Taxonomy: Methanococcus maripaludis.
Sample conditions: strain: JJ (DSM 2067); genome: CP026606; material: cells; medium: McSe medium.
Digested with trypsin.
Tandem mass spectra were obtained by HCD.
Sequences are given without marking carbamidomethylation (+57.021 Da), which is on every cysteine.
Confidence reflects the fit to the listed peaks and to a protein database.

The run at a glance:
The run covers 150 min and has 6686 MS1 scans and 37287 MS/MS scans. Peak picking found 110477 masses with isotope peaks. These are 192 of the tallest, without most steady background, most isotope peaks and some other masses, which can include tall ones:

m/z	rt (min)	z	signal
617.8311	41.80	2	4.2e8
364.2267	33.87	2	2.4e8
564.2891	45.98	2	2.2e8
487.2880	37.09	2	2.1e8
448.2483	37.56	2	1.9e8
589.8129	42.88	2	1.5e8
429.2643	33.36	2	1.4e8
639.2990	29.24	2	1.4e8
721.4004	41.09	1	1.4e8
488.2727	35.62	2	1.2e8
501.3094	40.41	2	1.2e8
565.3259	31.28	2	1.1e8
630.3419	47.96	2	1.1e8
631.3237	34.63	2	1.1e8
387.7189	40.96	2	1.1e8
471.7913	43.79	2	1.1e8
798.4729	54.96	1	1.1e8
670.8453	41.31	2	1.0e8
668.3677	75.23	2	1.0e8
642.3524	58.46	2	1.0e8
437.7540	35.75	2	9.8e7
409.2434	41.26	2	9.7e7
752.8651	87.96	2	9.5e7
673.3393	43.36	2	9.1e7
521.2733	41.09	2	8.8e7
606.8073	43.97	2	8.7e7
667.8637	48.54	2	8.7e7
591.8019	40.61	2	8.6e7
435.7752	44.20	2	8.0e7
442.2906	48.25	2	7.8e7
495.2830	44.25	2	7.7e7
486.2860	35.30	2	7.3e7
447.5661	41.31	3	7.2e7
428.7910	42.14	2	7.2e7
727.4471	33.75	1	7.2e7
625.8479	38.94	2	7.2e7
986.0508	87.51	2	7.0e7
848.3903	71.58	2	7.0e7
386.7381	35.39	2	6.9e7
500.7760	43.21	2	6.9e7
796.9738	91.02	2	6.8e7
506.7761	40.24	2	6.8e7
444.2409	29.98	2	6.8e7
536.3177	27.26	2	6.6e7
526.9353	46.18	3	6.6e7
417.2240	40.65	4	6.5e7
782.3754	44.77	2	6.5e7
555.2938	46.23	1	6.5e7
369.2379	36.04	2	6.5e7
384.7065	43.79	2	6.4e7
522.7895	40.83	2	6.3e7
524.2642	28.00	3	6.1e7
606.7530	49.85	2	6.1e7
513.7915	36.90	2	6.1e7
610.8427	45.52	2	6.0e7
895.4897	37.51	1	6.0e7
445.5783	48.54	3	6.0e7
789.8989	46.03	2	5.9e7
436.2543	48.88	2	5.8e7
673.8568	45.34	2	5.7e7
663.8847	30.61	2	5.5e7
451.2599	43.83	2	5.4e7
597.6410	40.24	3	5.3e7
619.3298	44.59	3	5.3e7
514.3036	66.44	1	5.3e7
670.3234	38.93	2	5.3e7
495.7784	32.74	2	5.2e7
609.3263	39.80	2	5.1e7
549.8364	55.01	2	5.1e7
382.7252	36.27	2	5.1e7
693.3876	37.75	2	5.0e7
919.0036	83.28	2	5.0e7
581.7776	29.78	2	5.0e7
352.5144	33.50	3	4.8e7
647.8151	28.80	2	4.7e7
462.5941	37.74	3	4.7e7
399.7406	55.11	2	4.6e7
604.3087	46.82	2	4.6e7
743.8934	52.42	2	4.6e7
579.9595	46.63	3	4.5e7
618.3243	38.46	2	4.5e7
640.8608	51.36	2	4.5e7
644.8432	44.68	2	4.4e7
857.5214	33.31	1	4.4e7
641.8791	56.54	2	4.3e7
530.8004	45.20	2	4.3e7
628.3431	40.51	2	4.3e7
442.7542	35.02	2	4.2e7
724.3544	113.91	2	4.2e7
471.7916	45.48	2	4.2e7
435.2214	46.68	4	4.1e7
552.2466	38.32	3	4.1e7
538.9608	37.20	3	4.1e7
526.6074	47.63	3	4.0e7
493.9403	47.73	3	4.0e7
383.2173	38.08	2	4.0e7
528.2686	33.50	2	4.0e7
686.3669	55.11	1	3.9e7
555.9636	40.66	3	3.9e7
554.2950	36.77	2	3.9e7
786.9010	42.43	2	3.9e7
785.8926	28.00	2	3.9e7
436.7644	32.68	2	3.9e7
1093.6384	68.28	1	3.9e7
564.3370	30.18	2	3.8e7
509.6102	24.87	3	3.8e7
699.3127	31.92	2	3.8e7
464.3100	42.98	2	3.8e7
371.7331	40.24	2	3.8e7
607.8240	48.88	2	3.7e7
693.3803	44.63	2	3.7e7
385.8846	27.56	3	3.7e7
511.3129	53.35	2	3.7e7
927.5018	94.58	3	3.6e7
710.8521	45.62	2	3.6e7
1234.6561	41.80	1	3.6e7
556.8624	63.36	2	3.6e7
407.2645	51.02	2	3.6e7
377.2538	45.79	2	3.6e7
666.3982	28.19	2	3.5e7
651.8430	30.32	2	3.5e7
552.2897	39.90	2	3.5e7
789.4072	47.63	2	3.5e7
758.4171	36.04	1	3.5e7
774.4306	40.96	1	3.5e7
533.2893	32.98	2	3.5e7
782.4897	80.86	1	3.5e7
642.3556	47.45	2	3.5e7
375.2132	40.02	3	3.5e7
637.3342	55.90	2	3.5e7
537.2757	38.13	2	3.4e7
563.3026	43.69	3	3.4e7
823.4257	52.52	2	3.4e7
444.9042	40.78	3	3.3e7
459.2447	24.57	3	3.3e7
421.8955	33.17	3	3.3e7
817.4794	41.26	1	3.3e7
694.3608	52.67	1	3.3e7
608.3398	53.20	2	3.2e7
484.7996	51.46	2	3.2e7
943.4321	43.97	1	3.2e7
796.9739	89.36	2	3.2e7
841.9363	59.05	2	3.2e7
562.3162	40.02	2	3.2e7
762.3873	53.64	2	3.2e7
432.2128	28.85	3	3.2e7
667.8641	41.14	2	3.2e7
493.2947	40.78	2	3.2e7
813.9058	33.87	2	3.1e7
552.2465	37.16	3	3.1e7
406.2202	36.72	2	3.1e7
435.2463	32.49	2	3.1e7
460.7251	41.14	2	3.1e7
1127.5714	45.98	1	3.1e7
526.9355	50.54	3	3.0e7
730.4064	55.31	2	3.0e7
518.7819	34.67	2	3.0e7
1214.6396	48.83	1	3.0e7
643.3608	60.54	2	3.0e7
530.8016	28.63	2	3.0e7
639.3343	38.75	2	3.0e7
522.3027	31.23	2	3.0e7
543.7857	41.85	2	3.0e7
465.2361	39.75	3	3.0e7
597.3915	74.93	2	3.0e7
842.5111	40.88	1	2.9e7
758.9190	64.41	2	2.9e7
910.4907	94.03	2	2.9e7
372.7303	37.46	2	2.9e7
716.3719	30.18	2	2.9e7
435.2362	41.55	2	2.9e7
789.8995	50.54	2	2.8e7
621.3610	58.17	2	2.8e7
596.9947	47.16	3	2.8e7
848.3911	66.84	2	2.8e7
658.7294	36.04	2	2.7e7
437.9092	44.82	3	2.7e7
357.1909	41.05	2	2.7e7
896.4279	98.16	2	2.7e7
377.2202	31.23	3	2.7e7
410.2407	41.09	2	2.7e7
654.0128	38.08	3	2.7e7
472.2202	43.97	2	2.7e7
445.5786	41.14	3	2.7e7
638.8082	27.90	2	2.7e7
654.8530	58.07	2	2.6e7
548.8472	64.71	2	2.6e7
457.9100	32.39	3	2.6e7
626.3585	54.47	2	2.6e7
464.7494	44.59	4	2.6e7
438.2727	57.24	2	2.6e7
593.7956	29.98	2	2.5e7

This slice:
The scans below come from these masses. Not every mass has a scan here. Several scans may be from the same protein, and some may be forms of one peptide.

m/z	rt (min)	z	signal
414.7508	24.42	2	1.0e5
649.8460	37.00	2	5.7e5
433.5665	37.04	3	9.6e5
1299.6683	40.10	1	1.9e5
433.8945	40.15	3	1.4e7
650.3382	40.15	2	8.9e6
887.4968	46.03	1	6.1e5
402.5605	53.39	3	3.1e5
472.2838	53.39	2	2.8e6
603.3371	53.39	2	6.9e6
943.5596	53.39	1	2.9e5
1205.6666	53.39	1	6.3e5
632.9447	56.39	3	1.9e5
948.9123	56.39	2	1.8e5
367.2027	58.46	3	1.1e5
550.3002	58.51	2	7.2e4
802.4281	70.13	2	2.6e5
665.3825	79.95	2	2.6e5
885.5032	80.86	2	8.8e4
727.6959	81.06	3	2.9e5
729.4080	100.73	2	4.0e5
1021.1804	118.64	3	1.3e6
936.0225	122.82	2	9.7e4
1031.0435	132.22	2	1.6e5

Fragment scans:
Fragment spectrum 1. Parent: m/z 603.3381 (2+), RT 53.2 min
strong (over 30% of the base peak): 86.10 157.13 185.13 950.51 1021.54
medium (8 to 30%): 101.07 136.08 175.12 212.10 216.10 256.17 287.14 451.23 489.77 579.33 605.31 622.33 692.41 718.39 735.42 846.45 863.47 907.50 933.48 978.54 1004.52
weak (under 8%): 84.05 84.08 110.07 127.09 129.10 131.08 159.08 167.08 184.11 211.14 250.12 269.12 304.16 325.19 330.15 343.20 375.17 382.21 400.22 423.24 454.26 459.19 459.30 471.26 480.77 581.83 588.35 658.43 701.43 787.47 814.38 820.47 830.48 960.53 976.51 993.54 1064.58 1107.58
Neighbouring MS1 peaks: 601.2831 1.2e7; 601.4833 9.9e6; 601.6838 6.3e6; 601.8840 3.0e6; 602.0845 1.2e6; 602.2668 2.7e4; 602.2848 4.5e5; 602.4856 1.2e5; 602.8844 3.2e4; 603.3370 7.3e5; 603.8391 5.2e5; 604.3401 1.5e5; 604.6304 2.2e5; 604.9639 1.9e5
Likeliest peptide: ALASQIK(+43.01)FER, probability 90%
Interpreted peaks: 84.05 = imm(E-H2O); 86.10 = imm(L/I); 101.07 = imm(Q); 131.08 = internal AS-CO; 157.13 = a2; 159.08 = internal AS; 175.12 = y1; 185.13 = b2; 216.10 = internal SQ; 256.17 = b3; 287.14 = y2-NH3; 304.16 = y2; 325.19 = b4-H2O; 343.20 = b4; 400.22 = internal LASQ; 423.24 = y6-H2O++; 451.23 = y3; 471.26 = b5; 605.31 = y4-NH3; 622.33 = y4; 718.39 = y5-NH3; 735.42 = y5; 846.45 = y6-NH3; 863.47 = y6; 933.48 = y7-NH3; 950.51 = y7; 1004.52 = y8-NH3; 1021.54 = y8

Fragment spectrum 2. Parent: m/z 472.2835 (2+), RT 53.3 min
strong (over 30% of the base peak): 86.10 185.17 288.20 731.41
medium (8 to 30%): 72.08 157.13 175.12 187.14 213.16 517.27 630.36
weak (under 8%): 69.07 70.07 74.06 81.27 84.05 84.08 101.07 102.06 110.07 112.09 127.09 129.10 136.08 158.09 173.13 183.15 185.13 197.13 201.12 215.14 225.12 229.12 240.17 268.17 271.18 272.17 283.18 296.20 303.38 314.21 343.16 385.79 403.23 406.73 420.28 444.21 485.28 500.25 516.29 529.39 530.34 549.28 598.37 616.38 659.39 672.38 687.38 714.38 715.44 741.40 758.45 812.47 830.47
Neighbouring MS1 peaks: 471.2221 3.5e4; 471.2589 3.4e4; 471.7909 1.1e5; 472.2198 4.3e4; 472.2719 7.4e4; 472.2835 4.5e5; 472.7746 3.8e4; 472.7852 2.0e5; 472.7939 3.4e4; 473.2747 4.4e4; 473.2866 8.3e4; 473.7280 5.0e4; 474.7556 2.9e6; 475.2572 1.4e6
Likeliest peptide: IVTINDLR, probability 99%
Interpreted peaks: 72.08 = imm(V); 74.06 = imm(T); 86.10 = imm(L/I); 112.09 = imm(R-NH3); 158.09 = y1-NH3; 173.13 = internal VT-CO; 175.12 = y1; 185.17 = a2; 187.14 = internal TI-CO; 197.13 = internal TI-H2O; 201.12 = internal VT; 213.16 = b2; 215.14 = internal TI; 229.12 = internal DL; 271.18 = y2-NH3; 288.20 = y2; 296.20 = b3-H2O; 314.21 = b3; 343.16 = internal IND; 403.23 = y3; 406.73 = y7-H2O++; 444.21 = internal TIND; 500.25 = y4-NH3; 517.27 = y4; 630.36 = y5; 714.38 = y6-NH3; 731.41 = y6; 812.47 = y7-H2O; 830.47 = y7

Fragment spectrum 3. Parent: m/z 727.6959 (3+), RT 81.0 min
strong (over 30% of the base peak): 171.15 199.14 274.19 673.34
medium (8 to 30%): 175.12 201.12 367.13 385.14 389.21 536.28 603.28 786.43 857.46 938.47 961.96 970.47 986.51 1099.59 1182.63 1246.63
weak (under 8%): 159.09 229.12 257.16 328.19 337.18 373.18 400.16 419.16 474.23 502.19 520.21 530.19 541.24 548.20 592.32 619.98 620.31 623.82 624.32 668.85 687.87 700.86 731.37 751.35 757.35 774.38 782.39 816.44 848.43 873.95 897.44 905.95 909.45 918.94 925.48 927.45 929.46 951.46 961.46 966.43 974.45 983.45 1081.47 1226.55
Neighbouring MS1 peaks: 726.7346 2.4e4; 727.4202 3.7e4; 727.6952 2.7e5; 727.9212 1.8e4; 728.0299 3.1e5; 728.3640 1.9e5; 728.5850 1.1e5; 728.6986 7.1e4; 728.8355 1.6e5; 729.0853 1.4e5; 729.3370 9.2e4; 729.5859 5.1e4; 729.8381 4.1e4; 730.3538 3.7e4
Likeliest peptide: unknown

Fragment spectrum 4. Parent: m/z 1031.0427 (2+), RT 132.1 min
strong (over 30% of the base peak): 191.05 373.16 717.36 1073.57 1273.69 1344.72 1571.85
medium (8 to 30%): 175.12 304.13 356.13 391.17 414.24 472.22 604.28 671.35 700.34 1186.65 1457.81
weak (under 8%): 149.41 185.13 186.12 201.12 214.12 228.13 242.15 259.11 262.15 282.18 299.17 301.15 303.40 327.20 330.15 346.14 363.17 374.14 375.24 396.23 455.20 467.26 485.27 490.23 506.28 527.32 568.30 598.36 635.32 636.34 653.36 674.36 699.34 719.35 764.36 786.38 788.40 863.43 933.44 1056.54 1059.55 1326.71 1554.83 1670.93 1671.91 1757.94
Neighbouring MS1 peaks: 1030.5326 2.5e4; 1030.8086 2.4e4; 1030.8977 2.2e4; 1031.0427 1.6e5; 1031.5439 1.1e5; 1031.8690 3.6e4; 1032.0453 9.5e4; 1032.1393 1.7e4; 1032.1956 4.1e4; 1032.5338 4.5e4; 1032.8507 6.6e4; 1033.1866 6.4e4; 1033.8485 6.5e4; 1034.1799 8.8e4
Likeliest peptide: (+43.01)-M(+15.99)LSVNLASLPIVEEMISR, probability 90%
Interpreted peaks: 175.12 = y1; 185.13 = internal LA; 186.12 = internal VN-CO; 191.05 = b1; 201.12 = internal LS; 214.12 = internal VN; 228.13 = internal NL; 262.15 = y2; 299.17 = internal NLA; 301.15 = internal SVN; 304.13 = b2; 327.20 = internal VNL; 363.17 = a3; 373.16 = b3-H2O; 375.24 = y3; 391.17 = b3; 414.24 = internal LSVN; 472.22 = b4-H2O; 490.23 = b4; 506.28 = y4; 568.30 = internal PIVEE; 604.28 = b5; 635.32 = y5; 653.36 = b6-CH4SO; 699.34 = internal PIVEEM; 700.34 = b6-NH3; 717.36 = b6; 764.36 = y6; 788.40 = b7; 863.43 = y7; 1056.54 = y9-NH3; 1073.57 = y9; 1186.65 = y10; 1273.69 = y11; 1326.71 = y12-H2O; 1344.72 = y12; 1457.81 = y13; 1554.83 = y14-NH3; 1571.85 = y14; 1670.93 = y15; 1757.94 = y16

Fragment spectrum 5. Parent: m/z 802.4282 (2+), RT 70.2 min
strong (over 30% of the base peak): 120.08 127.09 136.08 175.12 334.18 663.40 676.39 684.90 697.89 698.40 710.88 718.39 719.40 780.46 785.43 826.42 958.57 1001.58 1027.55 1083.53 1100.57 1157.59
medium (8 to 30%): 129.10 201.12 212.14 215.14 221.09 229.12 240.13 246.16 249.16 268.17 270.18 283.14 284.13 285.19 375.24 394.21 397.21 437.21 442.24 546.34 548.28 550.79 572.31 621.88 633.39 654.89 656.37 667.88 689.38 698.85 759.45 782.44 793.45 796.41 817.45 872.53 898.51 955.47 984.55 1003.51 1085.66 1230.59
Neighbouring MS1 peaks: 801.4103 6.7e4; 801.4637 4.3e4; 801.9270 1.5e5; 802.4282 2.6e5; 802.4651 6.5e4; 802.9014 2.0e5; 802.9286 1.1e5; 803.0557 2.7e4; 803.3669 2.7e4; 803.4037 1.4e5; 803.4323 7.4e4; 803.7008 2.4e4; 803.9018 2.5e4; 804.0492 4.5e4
Likeliest peptide: YGLLGPGEVGIATSNR, probability 99%
Interpreted peaks: 136.08 = imm(Y); 175.12 = y1; 221.09 = b2; 268.17 = internal LGP; 270.18 = internal VGI; 284.13 = internal PGE; 334.18 = b3; 548.28 = y5; 550.79 = y11++; 718.39 = y7; 817.45 = y8; 1100.57 = y11; 1157.59 = y12

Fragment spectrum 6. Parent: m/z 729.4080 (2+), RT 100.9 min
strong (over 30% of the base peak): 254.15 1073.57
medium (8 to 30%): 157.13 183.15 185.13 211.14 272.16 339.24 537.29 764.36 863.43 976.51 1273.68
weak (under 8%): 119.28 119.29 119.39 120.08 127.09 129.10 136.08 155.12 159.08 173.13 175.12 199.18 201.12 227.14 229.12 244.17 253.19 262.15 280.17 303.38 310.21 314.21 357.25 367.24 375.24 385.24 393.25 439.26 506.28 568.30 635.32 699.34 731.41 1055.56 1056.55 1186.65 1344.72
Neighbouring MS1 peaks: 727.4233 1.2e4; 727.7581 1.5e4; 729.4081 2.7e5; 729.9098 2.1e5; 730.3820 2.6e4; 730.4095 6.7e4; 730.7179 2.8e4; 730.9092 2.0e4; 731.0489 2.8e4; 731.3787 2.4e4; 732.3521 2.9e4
Compared with scan 4, this peptide measures about 603.27 Da lighter. Recurring here: scan 4's y4, y5, y6, y7, y9, y10, y11 and y12. Shifted by that mass: scan 4's b7 to 185.13 (b2 here).
Likeliest peptide: LASLPIVEEMISR, probability 99%
Interpreted peaks: 157.13 = a2; 159.08 = internal AS; 173.13 = internal SL-CO; 175.12 = y1; 183.15 = internal LP-CO; 185.13 = b2; 201.12 = internal SL; 211.14 = internal LP; 229.12 = internal VE; 244.17 = a3; 254.15 = b3-H2O; 262.15 = y2; 272.16 = b3; 310.21 = internal PIV; 357.25 = a4; 367.24 = b4-H2O; 375.24 = y3; 385.24 = b4; 439.26 = internal PIVE; 506.28 = y4; 537.29 = y9++; 568.30 = internal PIVEE; 635.32 = y5; 699.34 = internal PIVEEM; 764.36 = y6; 863.43 = y7; 976.51 = y8; 1055.56 = y9-H2O; 1056.55 = y9-NH3; 1073.57 = y9; 1186.65 = y10; 1273.68 = y11; 1344.72 = y12

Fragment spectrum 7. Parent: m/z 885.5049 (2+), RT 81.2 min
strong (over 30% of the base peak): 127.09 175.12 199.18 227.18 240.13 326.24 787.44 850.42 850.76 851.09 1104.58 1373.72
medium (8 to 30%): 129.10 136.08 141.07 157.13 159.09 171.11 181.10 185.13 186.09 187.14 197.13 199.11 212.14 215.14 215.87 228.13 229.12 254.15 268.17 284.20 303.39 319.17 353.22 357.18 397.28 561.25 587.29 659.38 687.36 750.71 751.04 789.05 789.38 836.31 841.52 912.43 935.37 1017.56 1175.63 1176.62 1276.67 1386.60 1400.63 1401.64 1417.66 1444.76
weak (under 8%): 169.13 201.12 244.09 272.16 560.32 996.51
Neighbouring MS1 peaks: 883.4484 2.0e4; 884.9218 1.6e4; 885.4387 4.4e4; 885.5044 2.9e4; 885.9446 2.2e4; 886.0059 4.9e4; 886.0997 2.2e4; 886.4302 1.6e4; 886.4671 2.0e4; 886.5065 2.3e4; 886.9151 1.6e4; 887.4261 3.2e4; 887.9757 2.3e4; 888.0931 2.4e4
Likeliest peptide: LLVAPTASMVGAVQISGR, probability 99%
Interpreted peaks: 175.12 = y1; 199.18 = a2; 227.18 = b2; 228.13 = internal VGA; 268.17 = internal VAP; 284.20 = internal LVA; 319.17 = y3; 326.24 = b3; 357.18 = internal PTAS; 397.28 = b4; 560.32 = y5; 587.29 = internal PTASMV; 659.38 = y6; 687.36 = y14++; 787.44 = y8; 1017.56 = y10; 1104.58 = y11; 1175.63 = y12; 1276.67 = y13; 1373.72 = y14; 1444.76 = y15

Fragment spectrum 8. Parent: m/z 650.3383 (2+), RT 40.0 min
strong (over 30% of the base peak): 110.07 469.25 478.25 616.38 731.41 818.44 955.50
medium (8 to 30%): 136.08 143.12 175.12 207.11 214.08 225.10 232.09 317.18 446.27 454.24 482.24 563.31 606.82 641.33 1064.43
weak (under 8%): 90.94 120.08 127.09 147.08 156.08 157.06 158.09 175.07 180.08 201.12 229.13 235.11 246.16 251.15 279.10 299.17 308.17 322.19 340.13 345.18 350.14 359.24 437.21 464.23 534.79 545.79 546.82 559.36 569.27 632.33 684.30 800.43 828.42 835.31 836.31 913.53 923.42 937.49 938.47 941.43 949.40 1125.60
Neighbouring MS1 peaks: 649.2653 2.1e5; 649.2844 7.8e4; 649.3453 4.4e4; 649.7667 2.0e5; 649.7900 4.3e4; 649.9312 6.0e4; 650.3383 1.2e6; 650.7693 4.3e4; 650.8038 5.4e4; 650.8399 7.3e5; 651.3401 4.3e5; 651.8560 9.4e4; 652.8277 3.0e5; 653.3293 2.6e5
Likeliest peptide: SSGIHSN(+0.98)GLSLAR, probability 99%
Interpreted peaks: 110.07 = imm(H); 147.08 = a2; 157.06 = b2-H2O; 158.09 = y1-NH3; 175.07 = b2; 175.12 = y1; 201.12 = internal LS; 214.08 = b3-H2O; 225.10 = internal HS; 229.13 = y2-NH3; 232.09 = b3; 246.16 = y2; 251.15 = internal IH; 308.17 = internal GIH; 317.18 = a4; 340.13 = internal HSN(+0.98); 345.18 = b4; 359.24 = y3; 446.27 = y4; 454.24 = a5; 464.23 = b5-H2O; 469.25 = y9-H2O++; 478.25 = y9++; 482.24 = b5; 534.79 = y10++; 559.36 = y5; 563.31 = y11++; 569.27 = b6; 606.82 = y12++; 616.38 = y6; 641.33 = precursor-H2O++; 684.30 = b7; 731.41 = y7; 800.43 = y8-H2O; 818.44 = y8; 923.42 = b10-H2O; 937.49 = y9-H2O; 938.47 = y9-NH3; 941.43 = b10; 955.50 = y9; 1125.60 = y11

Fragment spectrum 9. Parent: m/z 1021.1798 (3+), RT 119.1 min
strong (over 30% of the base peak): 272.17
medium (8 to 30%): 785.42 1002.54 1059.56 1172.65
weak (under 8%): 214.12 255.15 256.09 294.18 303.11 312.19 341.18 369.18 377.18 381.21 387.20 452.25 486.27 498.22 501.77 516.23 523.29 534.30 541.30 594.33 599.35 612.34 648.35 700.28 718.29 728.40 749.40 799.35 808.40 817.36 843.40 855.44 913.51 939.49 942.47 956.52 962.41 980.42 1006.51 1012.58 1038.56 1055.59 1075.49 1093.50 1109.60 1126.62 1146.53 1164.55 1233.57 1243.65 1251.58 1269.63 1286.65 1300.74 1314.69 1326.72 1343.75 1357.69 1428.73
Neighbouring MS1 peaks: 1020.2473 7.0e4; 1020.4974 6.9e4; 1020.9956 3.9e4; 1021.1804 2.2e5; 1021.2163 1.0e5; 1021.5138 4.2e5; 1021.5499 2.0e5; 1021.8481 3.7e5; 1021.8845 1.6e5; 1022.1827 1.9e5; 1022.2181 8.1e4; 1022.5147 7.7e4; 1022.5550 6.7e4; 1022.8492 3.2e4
Likeliest peptide: EGSLESDVYLASPITAAACAVK(+43.01)GEIVDPR, probability 90%
Interpreted peaks: 214.12 = internal AAA; 255.15 = y2-NH3; 256.09 = b3-H2O; 272.17 = y2; 294.18 = internal PIT-H2O; 303.11 = internal AAC; 312.19 = internal PIT; 369.18 = b4-H2O; 387.20 = y3; 486.27 = y4; 498.22 = b5-H2O; 516.23 = b5; 599.35 = y5; 700.28 = b7-H2O; 718.29 = b7; 728.40 = y6; 785.42 = y7; 799.35 = b8-H2O; 817.36 = b8; 939.49 = y8-NH3; 956.52 = y8; 962.41 = b9-H2O; 980.42 = b9; 1038.56 = y9-NH3; 1055.59 = y9; 1075.49 = b10-H2O; 1093.50 = b10; 1109.60 = y10-NH3; 1126.62 = y10; 1146.53 = b11-H2O; 1164.55 = b11; 1233.57 = b12-H2O; 1251.58 = b12; 1269.63 = y11-NH3; 1286.65 = y11; 1357.69 = y12; 1428.73 = y13

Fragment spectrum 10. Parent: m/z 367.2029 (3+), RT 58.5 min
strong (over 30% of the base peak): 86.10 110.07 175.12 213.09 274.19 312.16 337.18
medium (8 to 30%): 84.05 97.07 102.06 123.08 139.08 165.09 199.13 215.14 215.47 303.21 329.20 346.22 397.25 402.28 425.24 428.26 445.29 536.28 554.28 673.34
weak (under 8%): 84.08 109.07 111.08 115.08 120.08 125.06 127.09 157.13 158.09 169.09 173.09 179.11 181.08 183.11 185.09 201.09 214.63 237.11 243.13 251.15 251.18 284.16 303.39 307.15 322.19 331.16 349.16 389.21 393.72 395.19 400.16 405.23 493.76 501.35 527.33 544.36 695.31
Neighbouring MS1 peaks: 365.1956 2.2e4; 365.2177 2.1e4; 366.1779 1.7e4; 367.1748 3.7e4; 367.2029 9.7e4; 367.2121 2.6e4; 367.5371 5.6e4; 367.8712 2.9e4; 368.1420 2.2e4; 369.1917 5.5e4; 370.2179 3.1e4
Likeliest peptide: LEALHFDVR, probability 99%
Interpreted peaks: 84.05 = imm(E-H2O); 86.10 = imm(L/I); 102.06 = imm(E); 110.07 = imm(H); 120.08 = imm(F); 158.09 = y1-NH3; 173.09 = internal EA-CO; 175.12 = y1; 201.09 = internal EA; 215.14 = a2; 243.13 = b2; 251.15 = internal LH; 274.19 = y2; 322.19 = internal ALH; 337.18 = y5++; 389.21 = y3; 393.72 = y6++; 400.16 = internal HFD; 493.76 = y8++; 536.28 = y4; 673.34 = y5

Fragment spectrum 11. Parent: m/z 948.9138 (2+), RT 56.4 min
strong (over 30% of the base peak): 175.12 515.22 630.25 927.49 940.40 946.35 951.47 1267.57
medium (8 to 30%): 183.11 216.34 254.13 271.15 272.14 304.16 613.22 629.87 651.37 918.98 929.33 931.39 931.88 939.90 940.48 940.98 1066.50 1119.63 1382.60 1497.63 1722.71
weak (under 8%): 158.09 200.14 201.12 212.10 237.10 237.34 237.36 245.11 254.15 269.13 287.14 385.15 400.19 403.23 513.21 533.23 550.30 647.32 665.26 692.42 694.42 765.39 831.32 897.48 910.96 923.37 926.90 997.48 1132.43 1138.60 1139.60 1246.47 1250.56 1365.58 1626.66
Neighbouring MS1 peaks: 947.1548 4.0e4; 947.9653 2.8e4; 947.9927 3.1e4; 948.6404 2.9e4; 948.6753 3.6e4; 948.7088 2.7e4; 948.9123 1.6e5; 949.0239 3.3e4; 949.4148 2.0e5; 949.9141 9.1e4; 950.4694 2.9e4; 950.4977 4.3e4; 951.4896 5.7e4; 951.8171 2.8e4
Likeliest peptide: NREDDSNDWNTFVER, probability 99%
Interpreted peaks: 158.09 = y1-NH3; 175.12 = y1; 254.13 = b2-NH3; 271.15 = b2; 287.14 = y2-NH3; 304.16 = y2; 400.19 = b3; 403.23 = y3; 515.22 = b4; 550.30 = y4; 613.22 = b5-NH3; 630.25 = b5; 665.26 = b11-H2O++; 765.39 = y6; 831.32 = b7; 929.33 = b8-NH3; 939.90 = precursor-H2O++; 940.40 = precursor-NH3++; 946.35 = b8; 951.47 = y7; 1066.50 = y8; 1132.43 = b9; 1246.47 = b10; 1250.56 = y10-NH3; 1267.57 = y10; 1365.58 = y11-NH3; 1382.60 = y11; 1497.63 = y12; 1626.66 = y13; 1722.71 = b14

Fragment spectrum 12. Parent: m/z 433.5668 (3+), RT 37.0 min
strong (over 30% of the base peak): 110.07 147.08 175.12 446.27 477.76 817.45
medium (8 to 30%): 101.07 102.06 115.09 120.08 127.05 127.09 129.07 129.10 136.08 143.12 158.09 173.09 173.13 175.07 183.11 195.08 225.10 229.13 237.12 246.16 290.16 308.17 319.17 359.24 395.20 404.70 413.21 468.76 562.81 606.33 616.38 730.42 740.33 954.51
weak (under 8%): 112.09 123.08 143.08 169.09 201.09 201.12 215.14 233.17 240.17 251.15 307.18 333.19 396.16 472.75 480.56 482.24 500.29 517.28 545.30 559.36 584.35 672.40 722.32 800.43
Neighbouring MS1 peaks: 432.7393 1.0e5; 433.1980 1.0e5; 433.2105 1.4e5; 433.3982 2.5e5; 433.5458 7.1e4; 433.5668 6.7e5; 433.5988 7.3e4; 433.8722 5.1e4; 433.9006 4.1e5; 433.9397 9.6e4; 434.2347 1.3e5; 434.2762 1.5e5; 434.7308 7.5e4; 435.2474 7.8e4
Against scan 8, this peptide measures about 0.98 Da lighter. The peaks in common include that scan's b2, b5, y1, y2, y3, y4, y5 and y6. Shifted by that mass, divided by the ion's charge: scan 8's y7 to 730.42, y8 to 817.45, y9 to 954.51, y9++ to 477.76, y11++ to 562.81.
Likeliest peptide: SSGIHSNGLSLAR, probability 99%
Interpreted peaks: 110.07 = imm(H); 112.09 = imm(R-NH3); 147.08 = a2; 158.09 = y1-NH3; 173.13 = internal LS-CO; 175.07 = b2; 175.12 = y1; 183.11 = internal LS-H2O; 201.12 = internal LS; 225.10 = internal HS; 229.13 = y2-NH3; 246.16 = y2; 251.15 = internal IH; 308.17 = internal GIH; 359.24 = y3; 395.20 = internal SGIH; 396.16 = internal HSNG; 446.27 = y4; 468.76 = y9-H2O++; 477.76 = y9++; 482.24 = b5; 559.36 = y5; 562.81 = y11++; 606.33 = y12++; 616.38 = y6; 722.32 = b8-H2O; 730.42 = y7; 740.33 = b8; 800.43 = y8-NH3; 817.45 = y8; 954.51 = y9

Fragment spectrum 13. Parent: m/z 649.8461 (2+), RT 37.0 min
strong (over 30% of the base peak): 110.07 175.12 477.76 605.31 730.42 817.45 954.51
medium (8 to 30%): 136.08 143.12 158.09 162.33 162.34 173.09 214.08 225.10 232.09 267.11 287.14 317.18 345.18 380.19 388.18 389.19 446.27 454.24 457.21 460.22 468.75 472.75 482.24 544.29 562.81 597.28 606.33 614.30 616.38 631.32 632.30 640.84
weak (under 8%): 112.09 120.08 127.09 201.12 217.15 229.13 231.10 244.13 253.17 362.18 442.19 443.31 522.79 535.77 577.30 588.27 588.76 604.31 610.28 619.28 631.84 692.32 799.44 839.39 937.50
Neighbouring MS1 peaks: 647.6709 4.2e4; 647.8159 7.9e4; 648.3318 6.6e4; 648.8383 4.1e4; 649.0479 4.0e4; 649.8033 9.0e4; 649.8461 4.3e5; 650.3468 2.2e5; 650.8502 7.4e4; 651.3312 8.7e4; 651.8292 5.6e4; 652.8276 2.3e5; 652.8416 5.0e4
Same neutral mass as scan 12, at another charge and at about the same time. Shared peaks include scan 12's y4, y6, y7, y8, y9, y9++, y11++ and y12++.
Likeliest peptide: SSGIHSNGLSLAR, probability 99%
Interpreted peaks: 110.07 = imm(H); 112.09 = imm(R-NH3); 158.09 = y1-NH3; 175.12 = y1; 201.12 = internal LS; 214.08 = b3-H2O; 225.10 = internal HS; 229.13 = y2-NH3; 232.09 = b3; 317.18 = a4; 345.18 = b4; 446.27 = y4; 454.24 = a5; 468.75 = y9-H2O++; 477.76 = y9++; 482.24 = b5; 562.81 = y11++; 606.33 = y12++; 616.38 = y6; 640.84 = precursor-H2O++; 730.42 = y7; 799.44 = y8-H2O; 817.45 = y8; 954.51 = y9

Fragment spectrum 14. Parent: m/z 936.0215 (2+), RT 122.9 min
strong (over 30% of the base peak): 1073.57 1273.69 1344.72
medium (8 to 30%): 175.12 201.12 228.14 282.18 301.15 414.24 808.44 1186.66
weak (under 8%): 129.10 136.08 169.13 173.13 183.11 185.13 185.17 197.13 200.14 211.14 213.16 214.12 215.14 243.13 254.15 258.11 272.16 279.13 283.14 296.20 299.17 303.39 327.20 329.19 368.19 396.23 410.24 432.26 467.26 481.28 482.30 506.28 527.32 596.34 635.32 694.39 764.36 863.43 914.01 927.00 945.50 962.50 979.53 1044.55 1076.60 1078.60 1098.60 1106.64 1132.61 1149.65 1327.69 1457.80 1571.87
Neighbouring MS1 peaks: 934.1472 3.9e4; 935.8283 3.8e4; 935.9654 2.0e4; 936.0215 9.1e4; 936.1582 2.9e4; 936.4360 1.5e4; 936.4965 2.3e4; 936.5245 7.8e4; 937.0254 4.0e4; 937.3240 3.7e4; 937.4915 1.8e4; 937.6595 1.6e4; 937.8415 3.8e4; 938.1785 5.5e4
Compared with scan 6, the neutral mass is about 413.23 Da heavier. The peaks in common include scan 6's y4, y5, y6, y7, y9, y10, y11 and y12.
Likeliest peptide: LSVNLASLPIVEEMISR, probability 99%
Interpreted peaks: 173.13 = a2; 175.12 = y1; 183.11 = b2-H2O; 185.13 = internal LA; 185.17 = internal IV-CO; 200.14 = internal NL-CO; 201.12 = b2; 211.14 = internal LP; 213.16 = internal IV; 214.12 = internal VN; 228.14 = internal NL; 254.15 = internal LAS-H2O; 272.16 = internal LAS; 282.18 = b3-H2O; 283.14 = internal SVN-H2O; 299.17 = internal NLA; 301.15 = internal SVN; 327.20 = internal VNL; 396.23 = b4-H2O; 414.24 = b4; 506.28 = y4; 527.32 = b5; 635.32 = y5; 764.36 = y6; 863.43 = y7; 1073.57 = y9; 1186.66 = y10; 1273.69 = y11; 1327.69 = y12-NH3; 1344.72 = y12; 1457.80 = y13

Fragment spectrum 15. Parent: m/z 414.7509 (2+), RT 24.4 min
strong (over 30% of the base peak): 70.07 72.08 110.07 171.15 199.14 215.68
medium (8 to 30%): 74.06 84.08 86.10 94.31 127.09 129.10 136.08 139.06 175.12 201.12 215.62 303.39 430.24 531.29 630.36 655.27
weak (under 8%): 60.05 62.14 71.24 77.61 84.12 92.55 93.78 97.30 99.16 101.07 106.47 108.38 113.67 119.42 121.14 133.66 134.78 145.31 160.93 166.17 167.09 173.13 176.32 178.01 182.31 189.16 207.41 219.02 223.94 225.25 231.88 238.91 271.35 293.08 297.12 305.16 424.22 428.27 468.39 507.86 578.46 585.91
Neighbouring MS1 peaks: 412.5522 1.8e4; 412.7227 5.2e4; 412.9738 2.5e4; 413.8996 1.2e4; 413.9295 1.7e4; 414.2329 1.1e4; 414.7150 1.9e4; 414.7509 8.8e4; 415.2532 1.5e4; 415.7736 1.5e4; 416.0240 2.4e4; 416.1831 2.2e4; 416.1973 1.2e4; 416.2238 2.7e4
Likeliest peptide: VVVTPASR, probability 90%
Interpreted peaks: 60.05 = imm(S); 70.07 = imm(P); 72.08 = imm(V); 74.06 = imm(T); 171.15 = a2; 173.13 = internal VT-CO; 175.12 = y1; 199.14 = b2; 201.12 = internal VT; 215.62 = y4++; 430.24 = y4; 531.29 = y5; 630.36 = y6

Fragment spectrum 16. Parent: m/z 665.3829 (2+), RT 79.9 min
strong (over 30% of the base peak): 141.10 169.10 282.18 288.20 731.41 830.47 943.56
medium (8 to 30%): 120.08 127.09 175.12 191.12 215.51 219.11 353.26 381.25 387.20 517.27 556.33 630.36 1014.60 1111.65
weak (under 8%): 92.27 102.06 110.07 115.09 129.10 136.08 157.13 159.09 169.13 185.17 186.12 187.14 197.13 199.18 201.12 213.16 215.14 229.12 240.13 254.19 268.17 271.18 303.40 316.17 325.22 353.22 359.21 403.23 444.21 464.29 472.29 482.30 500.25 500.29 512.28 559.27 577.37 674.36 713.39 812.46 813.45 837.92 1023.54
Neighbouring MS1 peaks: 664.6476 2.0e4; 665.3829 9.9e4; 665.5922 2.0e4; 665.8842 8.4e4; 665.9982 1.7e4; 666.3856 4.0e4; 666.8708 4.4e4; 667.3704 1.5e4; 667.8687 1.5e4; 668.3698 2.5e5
Compared with scan 2, this peptide measures about 386.20 Da heavier. Recurring here: that scan's y1, y2, y3, y4, y5, y6 and y7.
Likeliest peptide: FAPAIVTINDLR, probability 99%
Interpreted peaks: 120.08 = imm(F); 141.10 = internal AP-CO; 169.10 = internal AP; 175.12 = y1; 185.17 = internal IV-CO; 187.14 = internal TI-CO; 191.12 = a2; 197.13 = internal TI-H2O; 201.12 = internal VT; 213.16 = internal IV; 215.14 = internal TI; 219.11 = b2; 229.12 = internal DL; 240.13 = internal APA; 271.18 = y2-NH3; 282.18 = internal PAI; 288.20 = y2; 316.17 = b3; 353.22 = internal APAI; 359.21 = a4; 381.25 = internal PAIV; 387.20 = b4; 403.23 = y3; 444.21 = internal TIND; 472.29 = a5; 482.30 = internal PAIVT; 500.25 = y4-NH3; 500.29 = b5; 517.27 = y4; 556.33 = y10++; 630.36 = y5; 713.39 = y6-H2O; 731.41 = y6; 812.46 = y7-H2O; 813.45 = y7-NH3; 830.47 = y7; 943.56 = y8; 1014.60 = y9; 1111.65 = y10

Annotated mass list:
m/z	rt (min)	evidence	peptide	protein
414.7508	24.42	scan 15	VVVTPASR	3-isopropylmalate dehydratase large subunit (A0A2L1CCG6)
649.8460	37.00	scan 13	SSGIHSNGLSLAR	purM
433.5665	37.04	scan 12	SSGIHSNGLSLAR	purM
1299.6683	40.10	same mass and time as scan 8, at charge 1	SSGIHSN(+0.98)GLSLAR	purM
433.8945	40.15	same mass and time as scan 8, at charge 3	SSGIHSN(+0.98)GLSLAR	purM
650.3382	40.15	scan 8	SSGIHSN(+0.98)GLSLAR	purM
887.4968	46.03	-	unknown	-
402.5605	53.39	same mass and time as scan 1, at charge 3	ALASQIK(+43.01)FER	purM
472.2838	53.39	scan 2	IVTINDLR	mch
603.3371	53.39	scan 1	ALASQIK(+43.01)FER	purM
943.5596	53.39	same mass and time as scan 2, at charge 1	IVTINDLR	mch
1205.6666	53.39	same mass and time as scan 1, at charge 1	ALASQIK(+43.01)FER	purM
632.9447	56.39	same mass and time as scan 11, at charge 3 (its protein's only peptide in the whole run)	NREDDSNDWNTFVER	MMP1282 (or a close relative) (rests on one peptide)
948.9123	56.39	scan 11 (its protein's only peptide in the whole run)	NREDDSNDWNTFVER	MMP1282 (or a close relative) (rests on one peptide)
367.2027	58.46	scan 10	LEALHFDVR	mch
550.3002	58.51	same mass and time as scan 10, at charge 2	LEALHFDVR	mch
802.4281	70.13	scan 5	YGLLGPGEVGIATSNR	3-isopropylmalate dehydratase large subunit (A0A2L1CCG6)
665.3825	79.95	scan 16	FAPAIVTINDLR	mch
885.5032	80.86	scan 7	LLVAPTASMVGAVQISGR	mch
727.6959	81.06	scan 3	unknown	-
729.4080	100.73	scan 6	LASLPIVEEMISR	mch
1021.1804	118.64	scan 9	EGSLESDVYLASPITAAACAVK(+43.01)GEIVDPR	3-isopropylmalate dehydratase large subunit (A0A2L1CCG6)
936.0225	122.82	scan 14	LSVNLASLPIVEEMISR	mch
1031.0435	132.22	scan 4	(+43.01)-M(+15.99)LSVNLASLPIVEEMISR	mch

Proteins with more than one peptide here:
- Scans 1, 8, 12 and 13: 2 peptides of Phosphoribosylformylglycinamidine cyclo-ligase (purM, Q6LXU3). These scans cover residues 20-29 and 177-189 of its 349 residues.
- Scans 2, 4, 6, 7, 10, 14 and 16: 7 peptides of Methenyltetrahydromethanopterin cyclohydrolase (mch, Q6LY02). These scans cover residues 1-18, 168-185, 195-203 and 288-299 of its 323 residues.
- Scans 5, 9 and 15: 3 peptides of 3-isopropylmalate dehydratase large subunit (dmdA_2, A0A2L1CCG6). These scans cover residues 331-338, 373-388 and 394-422 of its 424 residues.